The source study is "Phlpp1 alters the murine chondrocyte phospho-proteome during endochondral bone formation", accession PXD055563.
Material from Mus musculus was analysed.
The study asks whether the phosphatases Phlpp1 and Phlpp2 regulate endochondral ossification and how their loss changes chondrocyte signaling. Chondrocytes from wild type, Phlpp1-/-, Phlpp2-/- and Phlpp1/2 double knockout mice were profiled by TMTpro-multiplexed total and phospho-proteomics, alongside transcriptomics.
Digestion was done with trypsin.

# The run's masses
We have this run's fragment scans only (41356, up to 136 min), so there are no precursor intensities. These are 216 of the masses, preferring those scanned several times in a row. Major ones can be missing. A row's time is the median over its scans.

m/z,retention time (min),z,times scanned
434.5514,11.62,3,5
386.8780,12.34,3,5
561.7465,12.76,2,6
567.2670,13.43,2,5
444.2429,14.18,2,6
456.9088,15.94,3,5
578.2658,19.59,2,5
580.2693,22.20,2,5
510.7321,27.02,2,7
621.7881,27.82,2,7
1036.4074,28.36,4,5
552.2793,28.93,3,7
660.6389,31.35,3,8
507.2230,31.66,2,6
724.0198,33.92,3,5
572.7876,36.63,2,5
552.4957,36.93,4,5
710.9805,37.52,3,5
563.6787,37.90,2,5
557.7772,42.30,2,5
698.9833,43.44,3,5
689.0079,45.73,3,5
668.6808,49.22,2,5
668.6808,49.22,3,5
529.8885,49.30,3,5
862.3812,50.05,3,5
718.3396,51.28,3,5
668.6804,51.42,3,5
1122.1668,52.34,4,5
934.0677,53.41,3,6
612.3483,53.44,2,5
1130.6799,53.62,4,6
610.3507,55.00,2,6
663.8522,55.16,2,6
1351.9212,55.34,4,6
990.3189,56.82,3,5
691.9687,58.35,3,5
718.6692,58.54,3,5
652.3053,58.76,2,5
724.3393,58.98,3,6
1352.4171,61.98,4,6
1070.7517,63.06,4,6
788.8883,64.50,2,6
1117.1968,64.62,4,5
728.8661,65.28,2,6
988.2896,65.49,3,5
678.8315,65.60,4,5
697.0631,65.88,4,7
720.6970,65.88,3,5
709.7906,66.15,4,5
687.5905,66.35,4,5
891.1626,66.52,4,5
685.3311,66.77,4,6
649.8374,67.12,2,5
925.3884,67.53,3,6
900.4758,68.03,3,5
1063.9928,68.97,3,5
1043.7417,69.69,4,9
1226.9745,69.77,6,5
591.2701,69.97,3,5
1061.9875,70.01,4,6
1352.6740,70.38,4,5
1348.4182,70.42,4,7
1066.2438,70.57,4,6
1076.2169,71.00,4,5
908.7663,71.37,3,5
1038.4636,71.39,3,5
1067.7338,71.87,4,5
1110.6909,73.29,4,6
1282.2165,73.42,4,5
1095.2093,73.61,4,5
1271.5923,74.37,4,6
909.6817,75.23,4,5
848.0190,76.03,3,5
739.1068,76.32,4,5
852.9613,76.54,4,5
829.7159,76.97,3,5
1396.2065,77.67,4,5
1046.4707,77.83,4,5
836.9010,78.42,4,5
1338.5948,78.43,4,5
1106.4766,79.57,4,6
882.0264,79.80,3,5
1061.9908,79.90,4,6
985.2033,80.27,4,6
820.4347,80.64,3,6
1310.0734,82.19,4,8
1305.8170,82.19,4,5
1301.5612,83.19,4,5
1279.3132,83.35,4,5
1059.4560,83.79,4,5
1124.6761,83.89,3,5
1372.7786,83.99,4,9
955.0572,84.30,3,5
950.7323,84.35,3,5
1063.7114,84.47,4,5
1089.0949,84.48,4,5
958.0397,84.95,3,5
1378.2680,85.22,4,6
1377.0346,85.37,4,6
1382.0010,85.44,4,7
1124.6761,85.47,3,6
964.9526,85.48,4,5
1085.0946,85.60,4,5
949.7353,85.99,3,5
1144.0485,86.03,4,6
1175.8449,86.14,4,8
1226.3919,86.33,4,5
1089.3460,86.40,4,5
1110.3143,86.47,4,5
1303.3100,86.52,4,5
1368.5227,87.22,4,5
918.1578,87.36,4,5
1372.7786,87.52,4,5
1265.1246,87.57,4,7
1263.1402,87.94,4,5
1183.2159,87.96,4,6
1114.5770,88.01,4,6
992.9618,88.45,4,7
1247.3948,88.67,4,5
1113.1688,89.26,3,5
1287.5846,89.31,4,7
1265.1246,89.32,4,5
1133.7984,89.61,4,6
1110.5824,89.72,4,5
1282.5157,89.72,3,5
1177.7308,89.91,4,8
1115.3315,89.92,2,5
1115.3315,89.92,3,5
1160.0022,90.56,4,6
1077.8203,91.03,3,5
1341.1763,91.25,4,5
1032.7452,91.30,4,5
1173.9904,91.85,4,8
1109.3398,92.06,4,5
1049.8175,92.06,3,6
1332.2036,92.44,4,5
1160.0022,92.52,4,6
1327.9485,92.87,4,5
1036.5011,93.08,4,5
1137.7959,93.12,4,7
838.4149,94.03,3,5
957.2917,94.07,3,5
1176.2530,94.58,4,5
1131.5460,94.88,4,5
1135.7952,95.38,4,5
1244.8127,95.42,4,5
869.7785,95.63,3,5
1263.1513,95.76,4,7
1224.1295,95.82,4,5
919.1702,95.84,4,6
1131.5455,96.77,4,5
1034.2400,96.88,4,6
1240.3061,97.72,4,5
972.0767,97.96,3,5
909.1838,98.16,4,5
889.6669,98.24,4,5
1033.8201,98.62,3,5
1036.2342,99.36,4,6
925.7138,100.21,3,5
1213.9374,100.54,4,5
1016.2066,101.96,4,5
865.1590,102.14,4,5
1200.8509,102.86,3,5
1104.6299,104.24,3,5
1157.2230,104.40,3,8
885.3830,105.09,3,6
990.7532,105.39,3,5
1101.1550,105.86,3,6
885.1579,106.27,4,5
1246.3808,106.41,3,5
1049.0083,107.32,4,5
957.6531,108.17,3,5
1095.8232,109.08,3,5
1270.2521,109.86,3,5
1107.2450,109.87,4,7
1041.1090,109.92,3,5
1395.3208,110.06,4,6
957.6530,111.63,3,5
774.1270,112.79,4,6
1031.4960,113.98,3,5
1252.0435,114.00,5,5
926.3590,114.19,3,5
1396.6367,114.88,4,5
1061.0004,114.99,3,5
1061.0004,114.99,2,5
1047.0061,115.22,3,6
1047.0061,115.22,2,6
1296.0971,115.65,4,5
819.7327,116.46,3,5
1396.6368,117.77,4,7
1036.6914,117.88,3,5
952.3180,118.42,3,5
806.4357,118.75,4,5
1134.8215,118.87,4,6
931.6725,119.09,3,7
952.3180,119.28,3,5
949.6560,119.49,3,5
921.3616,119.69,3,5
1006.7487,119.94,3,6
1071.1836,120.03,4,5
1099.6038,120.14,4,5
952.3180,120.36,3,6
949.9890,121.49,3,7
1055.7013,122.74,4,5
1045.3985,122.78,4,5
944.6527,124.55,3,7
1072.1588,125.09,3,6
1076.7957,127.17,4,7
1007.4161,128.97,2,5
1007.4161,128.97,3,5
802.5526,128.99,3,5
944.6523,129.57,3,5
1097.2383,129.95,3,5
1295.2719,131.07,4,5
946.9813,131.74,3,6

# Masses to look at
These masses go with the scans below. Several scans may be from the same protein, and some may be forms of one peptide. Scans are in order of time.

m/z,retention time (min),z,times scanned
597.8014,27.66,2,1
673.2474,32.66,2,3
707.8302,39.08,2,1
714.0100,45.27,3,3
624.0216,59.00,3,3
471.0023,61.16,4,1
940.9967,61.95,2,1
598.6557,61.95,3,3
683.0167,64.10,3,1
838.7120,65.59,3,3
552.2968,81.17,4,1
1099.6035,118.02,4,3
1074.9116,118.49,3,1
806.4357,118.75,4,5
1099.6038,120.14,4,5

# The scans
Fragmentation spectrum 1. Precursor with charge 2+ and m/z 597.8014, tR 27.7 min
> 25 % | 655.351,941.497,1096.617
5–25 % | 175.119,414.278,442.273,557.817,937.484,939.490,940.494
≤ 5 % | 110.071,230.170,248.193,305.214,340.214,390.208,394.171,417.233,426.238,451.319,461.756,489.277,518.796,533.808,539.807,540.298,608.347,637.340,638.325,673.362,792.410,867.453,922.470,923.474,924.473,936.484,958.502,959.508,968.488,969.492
Hits:
  (tmtpro)-HPS(ph)VGSAR (prob. 99%)
Protein: Fibroblast growth factor receptor substrate 2 (Frs2, Q8C180)
Annotation:
110.07  immonium H
175.12  y(1)
305.21  cleaved tag
390.21  y(4)
414.28  a(1)
426.24  b(6)-H3PO4²⁺
442.27  b(1)
461.76  b(7)-H3PO4²⁺
489.28  y(5)
608.35  b(3)-H3PO4
655.35  y(7)-H3PO4

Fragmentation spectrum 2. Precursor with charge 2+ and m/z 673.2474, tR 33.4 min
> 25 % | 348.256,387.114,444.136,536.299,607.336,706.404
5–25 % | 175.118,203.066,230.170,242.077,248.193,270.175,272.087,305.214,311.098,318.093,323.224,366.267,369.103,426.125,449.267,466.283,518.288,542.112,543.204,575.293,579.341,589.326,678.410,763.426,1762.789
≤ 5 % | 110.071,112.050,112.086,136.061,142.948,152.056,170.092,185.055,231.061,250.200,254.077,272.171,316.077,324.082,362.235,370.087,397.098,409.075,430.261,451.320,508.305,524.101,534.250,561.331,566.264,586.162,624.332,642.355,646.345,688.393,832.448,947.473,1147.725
Hits:
  (tmtpro)-GSSAVGS(ph)DS(ph)D (prob. 99%)
Protein: Integrator complex subunit 3 (Ints3, Q7TPD0)
Annotation:
203.07  y(2)-H3PO4
305.21  cleaved tag
318.09  y(3)-H3PO4
362.24  b(1)
449.27  b(2)
508.31  a(3)
518.29  b(3)-H2O
536.30  b(3)
542.11  y(5)-H3PO4
579.34  a(4)
589.33  b(4)-H2O
607.34  b(4)
678.41  a(5)
688.39  b(5)-H2O
706.40  b(5)
763.43  b(6)
832.45  b(7)-H3PO4
947.47  b(8)-H3PO4

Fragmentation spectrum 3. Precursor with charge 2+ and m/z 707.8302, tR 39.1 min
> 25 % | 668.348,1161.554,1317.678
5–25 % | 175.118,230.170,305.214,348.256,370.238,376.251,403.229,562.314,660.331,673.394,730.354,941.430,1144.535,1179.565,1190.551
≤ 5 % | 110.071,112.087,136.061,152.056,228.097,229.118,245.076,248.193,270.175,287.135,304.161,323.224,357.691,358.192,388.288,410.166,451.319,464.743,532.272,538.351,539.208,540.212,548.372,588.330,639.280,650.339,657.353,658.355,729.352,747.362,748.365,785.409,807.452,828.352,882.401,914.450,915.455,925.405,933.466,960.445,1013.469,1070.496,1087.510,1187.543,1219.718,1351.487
Hits:
  (tmtpro)-APDS(ph)GAEVER (prob. 99%)
Protein: Microtubule-associated protein 1A (Map1a, Q9QYR6)
Annotation:
112.09  immonium R-NH3
175.12  y(1)
287.14  y(2)-NH3
304.16  y(2)
305.21  cleaved tag
348.26  a(1)
376.25  b(1)
403.23  y(3)
532.27  y(4)
588.33  b(3)
657.35  b(4)-H3PO4
660.33  y(6)
729.35  y(7)-H3PO4
785.41  b(6)-H3PO4
914.45  b(7)-H3PO4
941.43  y(9)-H3PO4

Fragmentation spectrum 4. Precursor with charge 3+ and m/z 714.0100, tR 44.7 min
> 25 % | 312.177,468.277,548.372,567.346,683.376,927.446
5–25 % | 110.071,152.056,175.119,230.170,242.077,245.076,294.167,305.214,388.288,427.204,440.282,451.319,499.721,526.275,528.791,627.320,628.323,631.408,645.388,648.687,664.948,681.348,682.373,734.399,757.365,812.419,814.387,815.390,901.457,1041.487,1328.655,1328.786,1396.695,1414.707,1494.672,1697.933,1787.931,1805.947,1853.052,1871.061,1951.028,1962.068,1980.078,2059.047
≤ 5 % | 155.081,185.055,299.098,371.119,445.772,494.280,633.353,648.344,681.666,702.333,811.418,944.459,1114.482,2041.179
Hits:
  (tmtpro)-QEATPRS(ph)PC(cam)T(ph)PK(tmtpro) (prob. 90%)
Protein: Microtubule-associated protein 1A (Map1a, Q9QYR6)
Annotation:
305.21  cleaved tag
451.32  y(1)
494.28  b(6)²⁺
528.79  b(7)-H3PO4²⁺
548.37  y(2)
631.41  y(3)-H3PO4
633.35  b(3)
681.35  p-H3PO4³⁺
734.40  b(4)
1494.67  b(10)-H3PO4

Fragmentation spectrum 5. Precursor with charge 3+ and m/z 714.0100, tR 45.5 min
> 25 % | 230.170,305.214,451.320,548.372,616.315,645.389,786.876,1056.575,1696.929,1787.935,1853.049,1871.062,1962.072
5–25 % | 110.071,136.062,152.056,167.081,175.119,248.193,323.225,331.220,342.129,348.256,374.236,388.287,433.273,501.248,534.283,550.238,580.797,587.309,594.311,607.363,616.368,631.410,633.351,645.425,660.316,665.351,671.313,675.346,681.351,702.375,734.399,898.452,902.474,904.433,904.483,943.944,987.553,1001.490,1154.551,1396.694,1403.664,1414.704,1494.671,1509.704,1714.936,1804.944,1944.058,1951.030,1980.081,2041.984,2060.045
The same precursor as scan 4. Recurring here: that scan's b(3), b(4), y(1) and y(2).
Hits:
  (tmtpro)-QEATPRS(ph)PC(cam)T(ph)PK(tmtpro) (prob. 99%)
Protein: Microtubule-associated protein 1A (Map1a, Q9QYR6)
Annotation:
305.21  cleaved tag
433.27  b(1)
451.32  y(1)
548.37  y(2)
631.41  y(3)-H3PO4
633.35  b(3)
681.35  p-H3PO4³⁺
734.40  b(4)
987.55  b(6)
1056.58  b(7)-H3PO4
1154.55  b(7)
1494.67  b(10)-H3PO4

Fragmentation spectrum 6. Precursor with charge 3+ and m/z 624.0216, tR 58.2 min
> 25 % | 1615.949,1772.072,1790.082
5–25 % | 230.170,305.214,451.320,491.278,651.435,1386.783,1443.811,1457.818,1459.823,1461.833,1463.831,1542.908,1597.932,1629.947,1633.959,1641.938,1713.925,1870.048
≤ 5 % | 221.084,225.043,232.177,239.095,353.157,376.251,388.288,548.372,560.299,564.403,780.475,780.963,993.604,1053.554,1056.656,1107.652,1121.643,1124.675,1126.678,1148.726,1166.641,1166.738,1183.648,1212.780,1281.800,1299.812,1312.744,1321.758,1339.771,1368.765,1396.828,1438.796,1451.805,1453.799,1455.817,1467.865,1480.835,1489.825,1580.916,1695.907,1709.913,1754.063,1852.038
Hits:
  (tmtpro)-ADS(ph)K(tmtpro)ESLK(tmtpro) (prob. 90%)
Protein: Microtubule-associated protein 1A (Map1a, Q9QYR6)
Annotation:
305.21  cleaved tag
376.25  b(1)
451.32  y(1)
491.28  b(2)
560.30  b(3)-H3PO4
564.40  y(2)
651.44  y(3)
780.48  y(4)
1121.64  b(5)-H3PO4
1212.78  y(5)
1281.80  y(6)-H3PO4
1321.76  b(7)-H3PO4
1396.83  y(7)-H3PO4
1870.05  p

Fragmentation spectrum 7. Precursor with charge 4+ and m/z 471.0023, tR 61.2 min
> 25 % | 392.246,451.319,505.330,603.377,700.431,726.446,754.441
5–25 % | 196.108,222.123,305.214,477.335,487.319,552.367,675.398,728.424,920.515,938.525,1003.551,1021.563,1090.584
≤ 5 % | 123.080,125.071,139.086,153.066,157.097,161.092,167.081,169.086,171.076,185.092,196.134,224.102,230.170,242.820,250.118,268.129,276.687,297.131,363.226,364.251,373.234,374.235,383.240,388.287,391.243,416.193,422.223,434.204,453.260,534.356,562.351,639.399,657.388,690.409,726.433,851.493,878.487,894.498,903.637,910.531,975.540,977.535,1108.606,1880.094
Hits:
  (tmtpro)-SITS(ph)PPSTSSTK(tmtpro) (prob. 85%)
  (tmtpro)-SIT(ph)SPPSTSSTK(tmtpro) (prob. 10%)
The doubt is over which residue is modified.
Protein: Isoform NFIX2 of Nuclear factor 1 X-type (Nfix, P70257-2) (or a close relative)
Annotation (best match):
276.69  y(2)²⁺
305.21  cleaved tag
364.25  a(1)
392.25  b(1)
451.32  y(1)
477.34  a(2)
487.32  b(2)-H2O
505.33  b(2)
534.36  y(2)-H2O
552.37  y(2)
639.40  y(3)
675.40  b(4)-H3PO4
726.43  y(4)
1108.61  y(8)

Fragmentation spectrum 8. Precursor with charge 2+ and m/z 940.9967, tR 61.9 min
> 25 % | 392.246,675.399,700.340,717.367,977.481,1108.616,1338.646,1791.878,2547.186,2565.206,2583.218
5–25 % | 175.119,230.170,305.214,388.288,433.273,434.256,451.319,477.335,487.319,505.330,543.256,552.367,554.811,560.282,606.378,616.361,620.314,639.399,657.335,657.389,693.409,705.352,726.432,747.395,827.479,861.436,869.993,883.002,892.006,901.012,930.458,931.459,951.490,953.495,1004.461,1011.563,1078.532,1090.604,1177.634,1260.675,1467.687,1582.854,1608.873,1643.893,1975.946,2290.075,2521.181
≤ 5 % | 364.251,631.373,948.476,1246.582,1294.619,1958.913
Same neutral mass as scan 7, in a different charge state. Shared peaks include that scan's b(1), b(2), y(1), y(2), y(3), y(4) and y(8).
Hits:
  (tmtpro)-SITS(ph)PPSTSSTK(tmtpro) (prob. 99%)
Protein: Isoform NFIX2 of Nuclear factor 1 X-type (Nfix, P70257-2) (or a close relative)
Annotation:
305.21  cleaved tag
364.25  a(1)
392.25  b(1)
451.32  y(1)
477.34  a(2)
487.32  b(2)-H2O
505.33  b(2)
552.37  y(2)
554.81  y(8)²⁺
606.38  b(3)
639.40  y(3)
675.40  b(4)-H3PO4
726.43  y(4)
827.48  y(5)
892.01  p-H3PO4²⁺
1011.56  y(7)
1090.60  y(8)-H2O
1108.62  y(8)
1177.63  y(9)-H3PO4

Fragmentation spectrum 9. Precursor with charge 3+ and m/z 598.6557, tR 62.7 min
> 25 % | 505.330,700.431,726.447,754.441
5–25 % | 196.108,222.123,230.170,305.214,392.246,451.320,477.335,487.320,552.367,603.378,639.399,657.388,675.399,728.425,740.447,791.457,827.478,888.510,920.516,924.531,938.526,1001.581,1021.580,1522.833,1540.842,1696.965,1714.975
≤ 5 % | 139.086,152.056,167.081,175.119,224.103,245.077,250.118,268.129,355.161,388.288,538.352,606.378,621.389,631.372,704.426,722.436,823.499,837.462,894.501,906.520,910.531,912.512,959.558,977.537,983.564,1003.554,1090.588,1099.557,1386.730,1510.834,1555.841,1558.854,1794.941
Hits:
  (tmtpro)-SITS(ph)PPSTSTK(tmtpro) (prob. 99%)
Protein: a variant or close relative of Isoform NFIX2 of Nuclear factor 1 X-type (Nfix, P70257-2)
Annotation:
305.21  cleaved tag
392.25  b(1)
451.32  y(1)
477.34  a(2)
487.32  b(2)-H2O
505.33  b(2)
552.37  y(2)
606.38  b(3)
621.39  y(3)-H2O
639.40  y(3)
675.40  b(4)-H3PO4
722.44  y(4)-H2O
740.45  y(4)
827.48  y(5)
906.52  y(6)-H2O
924.53  y(6)
1021.58  y(7)

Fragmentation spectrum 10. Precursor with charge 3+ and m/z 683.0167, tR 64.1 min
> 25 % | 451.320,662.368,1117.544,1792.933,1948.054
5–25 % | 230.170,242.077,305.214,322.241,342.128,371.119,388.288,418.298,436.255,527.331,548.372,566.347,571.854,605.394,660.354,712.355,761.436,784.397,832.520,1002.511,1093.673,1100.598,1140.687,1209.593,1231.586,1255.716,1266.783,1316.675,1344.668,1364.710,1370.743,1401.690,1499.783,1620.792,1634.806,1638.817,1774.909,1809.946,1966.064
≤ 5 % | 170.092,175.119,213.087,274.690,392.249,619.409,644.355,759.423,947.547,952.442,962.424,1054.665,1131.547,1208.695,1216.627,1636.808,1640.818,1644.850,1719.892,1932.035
Hits:
  (tmtpro)-LS(ph)RDEDDNLGPK(tmtpro) (prob. 99%)
Protein: Fibroblast growth factor receptor substrate 2 (Frs2, Q8C180)
Annotation:
274.69  y(2)²⁺
305.21  cleaved tag
418.30  b(1)
451.32  y(1)
548.37  y(2)
605.39  y(3)
832.52  y(5)
947.55  y(6)
1002.51  b(6)-H3PO4
1117.54  b(7)-H3PO4
1231.59  b(8)-H3PO4
1344.67  b(9)-H3PO4
1401.69  b(10)-H3PO4

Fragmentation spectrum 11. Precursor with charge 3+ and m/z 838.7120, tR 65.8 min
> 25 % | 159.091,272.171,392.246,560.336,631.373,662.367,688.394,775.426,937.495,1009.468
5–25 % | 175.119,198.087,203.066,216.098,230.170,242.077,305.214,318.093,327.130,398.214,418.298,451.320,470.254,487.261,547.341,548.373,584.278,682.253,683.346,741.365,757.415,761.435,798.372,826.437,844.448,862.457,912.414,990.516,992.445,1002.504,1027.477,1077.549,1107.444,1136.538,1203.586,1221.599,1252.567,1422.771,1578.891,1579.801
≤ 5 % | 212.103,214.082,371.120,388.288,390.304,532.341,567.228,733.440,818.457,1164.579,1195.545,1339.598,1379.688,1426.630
Hits:
  (tmtpro)-SPAAGSSQSSGWPNDVDAGS(ph)PR (prob. 99%)
Protein: Isoform NFIX2 of Nuclear factor 1 X-type (Nfix, P70257-2) (or a close relative)
Annotation:
159.09  immonium W
175.12  y(1)
198.09  int(SQ-H2O)
212.10  int(PN)
216.10  int(SQ)
272.17  y(2)
305.21  cleaved tag
327.13  int(PND)
392.25  b(1)
398.21  y(4)-H3PO4
532.34  a(3)
560.34  b(3)
567.23  y(5)
584.28  y(6)-H3PO4
631.37  b(4)
682.25  y(6)
683.35  y(7)-H3PO4
688.39  b(5)
757.42  b(6)-H2O
775.43  b(6)
798.37  y(8)-H3PO4
844.45  b(7)-H2O
862.46  b(7)
912.41  y(9)-H3PO4
990.52  b(8)
1009.47  y(10)-H3PO4
1077.55  b(9)
1107.44  y(10)
1164.58  b(10)
1195.55  y(11)-H3PO4
1203.59  b(11)-H2O
1221.60  b(11)
1252.57  y(12)-H3PO4
1339.60  y(13)-H3PO4
1426.63  y(14)-H3PO4

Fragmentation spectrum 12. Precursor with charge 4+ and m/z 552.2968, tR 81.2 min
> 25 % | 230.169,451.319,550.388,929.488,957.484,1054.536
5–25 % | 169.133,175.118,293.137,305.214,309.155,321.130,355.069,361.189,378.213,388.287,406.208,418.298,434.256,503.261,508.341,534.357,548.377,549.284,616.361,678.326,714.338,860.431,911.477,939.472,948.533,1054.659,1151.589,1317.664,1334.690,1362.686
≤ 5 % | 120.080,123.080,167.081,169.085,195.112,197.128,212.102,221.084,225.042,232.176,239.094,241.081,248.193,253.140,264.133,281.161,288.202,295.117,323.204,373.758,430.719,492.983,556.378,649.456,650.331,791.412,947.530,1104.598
Hits:
  (tmtpro)-EDEIS(ph)PPPPNPVVK(tmtpro) (prob. 99%)
Protein: cAMP-dependent protein kinase type I-alpha regulatory subunit (Prkar1a, Q9DBC7)
Annotation:
169.13  int(PV-CO)
195.11  int(PP)
197.13  int(PV)
212.10  int(PN)
305.21  cleaved tag
309.16  int(PPN)
373.76  y(4)²⁺
406.21  int(PPPN)
434.26  b(1)
451.32  y(1)
503.26  int(PPPPN)
549.28  b(2)
550.39  y(2)
649.46  y(3)
650.33  a(3)
678.33  b(3)
791.41  b(4)
860.43  b(5)-H3PO4
957.48  b(6)-H3PO4
1054.54  b(7)-H3PO4
1054.66  y(7)
1151.59  b(8)-H3PO4
1362.69  b(10)-H3PO4

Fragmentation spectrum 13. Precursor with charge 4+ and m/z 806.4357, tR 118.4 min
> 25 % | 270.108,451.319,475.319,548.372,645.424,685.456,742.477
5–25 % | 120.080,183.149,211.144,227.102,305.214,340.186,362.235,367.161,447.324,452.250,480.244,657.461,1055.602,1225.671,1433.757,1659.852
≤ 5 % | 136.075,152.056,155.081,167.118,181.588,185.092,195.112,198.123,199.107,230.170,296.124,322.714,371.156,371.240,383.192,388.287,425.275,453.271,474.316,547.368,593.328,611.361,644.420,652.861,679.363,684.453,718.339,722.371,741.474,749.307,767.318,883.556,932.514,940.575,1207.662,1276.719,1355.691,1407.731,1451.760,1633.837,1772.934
Hits:
  (tmtpro)-GIPLPTGDTS(ph)PEPELLPGDPLPPPK(tmtpro) (prob. 85%)
  (tmtpro)-GIPLPTGDT(ph)SPEPELLPGDPLPPPK(tmtpro) (prob. 15%)
The doubt is over which residue is modified.
Protein: Eukaryotic translation initiation factor 3 subunit G (Eif3g, Q9Z1D1)
Annotation (best match):
155.08  int(PG)
167.12  int(PP-CO)
183.15  int(IP-CO)
195.11  int(PP)
199.11  int(PT)
211.14  int(IP)
227.10  int(PE)
270.11  int(PGD)
305.21  cleaved tag
340.19  int(PEL)
362.24  b(1)
367.16  int(PGDP)
371.16  int(PTGD)
383.19  int(LPGD)
447.32  a(2)
451.32  y(1)
453.27  int(PELL)
475.32  b(2)
480.24  int(PGDPL)
548.37  y(2)
611.36  y(9)²⁺
645.42  y(3)
657.46  a(4)
679.36  int(PEPELL)
685.46  b(4)
742.48  y(4)
883.56  b(6)
940.58  b(7)
1055.60  b(8)
1225.67  b(10)-H3PO4
1451.76  b(12)-H3PO4

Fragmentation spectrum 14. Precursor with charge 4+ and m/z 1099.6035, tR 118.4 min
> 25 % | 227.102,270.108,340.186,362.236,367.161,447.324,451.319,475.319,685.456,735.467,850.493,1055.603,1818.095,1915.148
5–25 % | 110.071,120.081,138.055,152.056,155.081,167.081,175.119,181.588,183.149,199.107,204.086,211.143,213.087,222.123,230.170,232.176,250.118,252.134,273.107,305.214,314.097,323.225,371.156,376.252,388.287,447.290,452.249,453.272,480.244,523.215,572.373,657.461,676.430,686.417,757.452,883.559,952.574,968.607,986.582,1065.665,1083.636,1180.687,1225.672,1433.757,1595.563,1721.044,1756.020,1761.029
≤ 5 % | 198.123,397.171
Against scan 13, the neutral mass is about 1172.67 Da heavier. Shared peaks include scan 13's b(1), b(2), b(4), b(6), b(8) and y(1). Moved by the same mass: that scan's y(2) to 1721.04 (y(10) here), y(3) to 1818.10 (y(11) here), y(4) to 1915.15 (y(12) here).
Hits:
  (tmtpro)-GIPLPTGDT(ph)SPEPELLPGDPLPPPK(tmtpro)EVIN(deam)GNIK(tmtpro) (prob. 90%)
Protein: Eukaryotic translation initiation factor 3 subunit G (Eif3g, Q9Z1D1)
Annotation:
155.08  int(PG)
183.15  int(IP-CO)
199.11  int(PT)
211.14  int(IP)
213.09  int(DP)
227.10  int(PE)
270.11  int(PGD)
305.21  cleaved tag
340.19  int(PEL)
362.24  b(1)
367.16  int(PGDP)
371.16  int(PTGD)
447.32  a(2)
451.32  y(1)
453.27  int(PELL)
475.32  b(2)
480.24  int(PGDPL)
572.37  b(3)
657.46  a(4)
685.46  b(4)
735.47  y(4)
850.49  y(5)
883.56  b(6)
952.57  int(PPPK(tmtpro)EV)
968.61  int(PPK(tmtpro)EVI)
986.58  int(PK(tmtpro)EVIN(deam))
1055.60  b(8)
1225.67  b(10)-H3PO4
1721.04  y(10)
1818.10  y(11)
1915.15  y(12)

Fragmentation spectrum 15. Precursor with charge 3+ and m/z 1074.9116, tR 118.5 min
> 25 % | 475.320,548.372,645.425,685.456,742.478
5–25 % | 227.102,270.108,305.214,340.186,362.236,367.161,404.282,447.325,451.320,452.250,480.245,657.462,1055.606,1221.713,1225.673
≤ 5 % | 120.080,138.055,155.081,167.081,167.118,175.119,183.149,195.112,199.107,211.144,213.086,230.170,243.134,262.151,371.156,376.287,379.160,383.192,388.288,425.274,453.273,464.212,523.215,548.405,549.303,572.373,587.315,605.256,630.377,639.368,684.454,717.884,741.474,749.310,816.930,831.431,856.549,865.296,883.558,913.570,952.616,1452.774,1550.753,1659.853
The same neutral mass as scan 13, in a different charge state and at about the same time. Recurring here: that scan's b(2), b(4), b(6), b(8), y(1), y(2), y(3) and y(4).
Hits:
  (tmtpro)-GIPLPTGDTS(ph)PEPELLPGDPLPPPK(tmtpro) (prob. 85%)
  (tmtpro)-GIPLPTGDT(ph)SPEPELLPGDPLPPPK(tmtpro) (prob. 15%)
The doubt is over which residue is modified.
Protein: Eukaryotic translation initiation factor 3 subunit G (Eif3g, Q9Z1D1)
Annotation (best match):
155.08  int(PG)
167.12  int(PP-CO)
183.15  int(IP-CO)
195.11  int(PP)
199.11  int(PT)
211.14  int(IP)
213.09  int(DP)
227.10  int(PE)
243.13  int(EL)
270.11  int(PGD)
305.21  cleaved tag
340.19  int(PEL)
362.24  b(1)
367.16  int(PGDP)
371.16  int(PTGD)
383.19  int(LPGD)
447.33  a(2)
451.32  y(1)
453.27  int(PELL)
475.32  b(2)
480.25  int(PGDPL)
548.37  y(2)
572.37  b(3)
645.43  y(3)
657.46  a(4)
685.46  b(4)
742.48  y(4)
883.56  b(6)
952.62  y(6)
1055.61  b(8)
1221.71  y(9)
1225.67  b(10)-H3PO4

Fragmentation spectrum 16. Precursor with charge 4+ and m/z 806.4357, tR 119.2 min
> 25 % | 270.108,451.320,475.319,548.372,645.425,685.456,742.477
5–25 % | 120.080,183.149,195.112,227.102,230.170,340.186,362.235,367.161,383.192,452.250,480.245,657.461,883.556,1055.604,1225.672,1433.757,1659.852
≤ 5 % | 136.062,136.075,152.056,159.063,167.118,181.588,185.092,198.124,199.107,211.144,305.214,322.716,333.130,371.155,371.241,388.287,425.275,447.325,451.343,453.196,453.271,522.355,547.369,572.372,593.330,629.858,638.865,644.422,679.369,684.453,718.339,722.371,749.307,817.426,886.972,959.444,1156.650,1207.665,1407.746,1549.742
The same precursor as scan 13. The peaks in common include scan 13's b(2), b(4), b(6), b(8), y(1), y(2), y(3) and y(4).
Hits:
  (tmtpro)-GIPLPTGDTS(ph)PEPELLPGDPLPPPK(tmtpro) (prob. 98%)
Protein: Eukaryotic translation initiation factor 3 subunit G (Eif3g, Q9Z1D1)
Annotation:
167.12  int(PP-CO)
183.15  int(IP-CO)
195.11  int(PP)
199.11  int(PT)
211.14  int(IP)
227.10  int(PE)
270.11  int(PGD)
305.21  cleaved tag
340.19  int(PEL)
362.24  b(1)
367.16  int(PGDP)
371.16  int(PTGD)
383.19  int(LPGD)
447.33  a(2)
451.32  y(1)
453.20  int(PEPE)
453.27  int(PELL)
475.32  b(2)
480.25  int(PGDPL)
548.37  y(2)
572.37  b(3)
645.43  y(3)
657.46  a(4)
679.37  int(PEPELL)
685.46  b(4)
742.48  y(4)
883.56  b(6)
1055.60  b(8)
1156.65  b(9)
1225.67  b(10)-H3PO4
1549.74  b(12)

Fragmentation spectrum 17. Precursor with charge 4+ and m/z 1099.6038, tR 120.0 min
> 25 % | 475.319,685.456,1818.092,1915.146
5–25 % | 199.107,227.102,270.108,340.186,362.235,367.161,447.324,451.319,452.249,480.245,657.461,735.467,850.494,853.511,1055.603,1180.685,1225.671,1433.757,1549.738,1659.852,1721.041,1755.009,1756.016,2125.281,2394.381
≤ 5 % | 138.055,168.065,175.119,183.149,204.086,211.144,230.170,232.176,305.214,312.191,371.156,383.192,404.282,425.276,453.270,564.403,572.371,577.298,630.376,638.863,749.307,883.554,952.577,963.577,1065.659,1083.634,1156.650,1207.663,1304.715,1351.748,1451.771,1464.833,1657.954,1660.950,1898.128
The same precursor as scan 14, but 2 min later. A modification may sit on another residue here, which would move the fragments between the two sites. Recurring here: that scan's b(6), b(8), y(1), y(4), y(5), y(10), y(11) and y(12).
Hits:
  (tmtpro)-GIPLPTGDTS(ph)PEPELLPGDPLPPPK(tmtpro)EVIN(deam)GNIK(tmtpro) (prob. 90%)
Protein: Eukaryotic translation initiation factor 3 subunit G (Eif3g, Q9Z1D1)
Annotation:
183.15  int(IP-CO)
199.11  int(PT)
211.14  int(IP)
227.10  int(PE)
270.11  int(PGD)
305.21  cleaved tag
312.19  int(LPT)
340.19  int(PEL)
362.24  b(1)
367.16  int(PGDP)
371.16  int(PTGD)
383.19  int(LPGD)
447.32  a(2)
451.32  y(1)
453.27  int(PELL)
475.32  b(2)
480.25  int(PGDPL)
564.40  y(2)
572.37  b(3)
577.30  int(PGDPLP)
657.46  a(4)
685.46  b(4)
735.47  y(4)
850.49  y(5)
853.51  int(PPPK(tmtpro)E)
883.55  b(6)
952.58  int(PPPK(tmtpro)EV)
963.58  y(6)
1055.60  b(8)
1156.65  b(9)
1225.67  b(10)-H3PO4
1451.77  b(12)-H3PO4
1549.74  b(12)
1721.04  y(10)
1818.09  y(11)
1898.13  y(12)-NH3
1915.15  y(12)
2125.28  y(14)
2394.38  y(17)

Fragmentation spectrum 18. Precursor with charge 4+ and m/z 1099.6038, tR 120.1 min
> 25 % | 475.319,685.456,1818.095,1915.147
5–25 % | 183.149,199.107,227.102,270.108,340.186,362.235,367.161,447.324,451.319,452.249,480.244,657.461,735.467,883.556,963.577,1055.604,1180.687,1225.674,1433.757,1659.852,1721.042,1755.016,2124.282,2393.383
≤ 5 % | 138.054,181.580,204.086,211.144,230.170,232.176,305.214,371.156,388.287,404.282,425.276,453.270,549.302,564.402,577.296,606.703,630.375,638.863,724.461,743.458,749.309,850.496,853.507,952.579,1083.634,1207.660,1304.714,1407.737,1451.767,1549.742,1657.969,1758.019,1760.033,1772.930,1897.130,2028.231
The same precursor as scan 17 and at about the same time. The peaks in common include that scan's y(1), y(2), y(4), y(5), y(6), y(10), y(11) and y(12).
Hits:
  (tmtpro)-GIPLPTGDTS(ph)PEPELLPGDPLPPPK(tmtpro)EVIN(deam)GNIK(tmtpro) (prob. 90%)
Protein: Eukaryotic translation initiation factor 3 subunit G (Eif3g, Q9Z1D1)
Annotation:
183.15  int(IP-CO)
199.11  int(PT)
211.14  int(IP)
227.10  int(PE)
270.11  int(PGD)
305.21  cleaved tag
340.19  int(PEL)
362.24  b(1)
367.16  int(PGDP)
371.16  int(PTGD)
447.32  a(2)
451.32  y(1)
453.27  int(PELL)
475.32  b(2)
480.24  int(PGDPL)
564.40  y(2)
577.30  int(PGDPLP)
606.70  y(11)³⁺
657.46  a(4)
685.46  b(4)
735.47  y(4)
850.50  y(5)
853.51  int(PPPK(tmtpro)E)
883.56  b(6)
952.58  int(PPPK(tmtpro)EV)
963.58  y(6)
1055.60  b(8)
1225.67  b(10)-H3PO4
1451.77  b(12)-H3PO4
1549.74  b(12)
1721.04  y(10)
1818.10  y(11)
1897.13  y(12)-H2O
1915.15  y(12)
2028.23  y(13)

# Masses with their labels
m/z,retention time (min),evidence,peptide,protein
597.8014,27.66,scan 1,(tmtpro)-HPS(ph)VGSAR,Frs2
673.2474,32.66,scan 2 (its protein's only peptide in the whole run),(tmtpro)-GSSAVGS(ph)DS(ph)D,Ints3 (rests on one peptide)
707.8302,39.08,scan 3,(tmtpro)-APDS(ph)GAEVER,Map1a
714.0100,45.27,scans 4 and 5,(tmtpro)-QEATPRS(ph)PC(cam)T(ph)PK(tmtpro),Map1a
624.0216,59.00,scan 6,(tmtpro)-ADS(ph)K(tmtpro)ESLK(tmtpro),Map1a
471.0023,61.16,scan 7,(tmtpro)-SITS(ph)PPSTSSTK(tmtpro) (site uncertain),Nfix (or a close relative)
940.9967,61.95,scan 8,(tmtpro)-SITS(ph)PPSTSSTK(tmtpro),Nfix (or a close relative)
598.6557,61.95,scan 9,(tmtpro)-SITS(ph)PPSTSTK(tmtpro),a variant or close relative of Nfix
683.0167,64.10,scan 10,(tmtpro)-LS(ph)RDEDDNLGPK(tmtpro),Frs2
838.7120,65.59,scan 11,(tmtpro)-SPAAGSSQSSGWPNDVDAGS(ph)PR,Nfix (or a close relative)
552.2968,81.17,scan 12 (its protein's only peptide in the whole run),(tmtpro)-EDEIS(ph)PPPPNPVVK(tmtpro),Prkar1a (rests on one peptide)
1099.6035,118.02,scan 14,(tmtpro)-GIPLPTGDT(ph)SPEPELLPGDPLPPPK(tmtpro)EVIN(deam)GNIK(tmtpro),Eif3g
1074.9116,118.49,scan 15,(tmtpro)-GIPLPTGDTS(ph)PEPELLPGDPLPPPK(tmtpro) (site uncertain),Eif3g
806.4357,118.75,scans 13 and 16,(tmtpro)-GIPLPTGDTS(ph)PEPELLPGDPLPPPK(tmtpro),Eif3g
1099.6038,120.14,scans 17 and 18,(tmtpro)-GIPLPTGDTS(ph)PEPELLPGDPLPPPK(tmtpro)EVIN(deam)GNIK(tmtpro),Eif3g

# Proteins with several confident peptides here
- Scans 1 and 10: 2 peptides of Fibroblast growth factor receptor substrate 2 (Frs2, Q8C180). These scans cover residues 167-174 and 364-375 of its 508 residues.
- Scans 3, 4, 5 and 6: 3 peptides of Microtubule-associated protein 1A (Map1a, Q9QYR6). These scans cover residues 317-324, 608-617 and 1153-1164 of its 2776 residues.
- Scans 7, 8, 9 and 11: 3 peptides of Isoform NFIX2 of Nuclear factor 1 X-type (Nfix, P70257-2) or of its close relatives.
- Scans 13, 14, 15, 16, 17 and 18: 2 peptides of Eukaryotic translation initiation factor 3 subunit G (Eif3g, Q9Z1D1). These scans cover residues 33-65 of its 320 residues.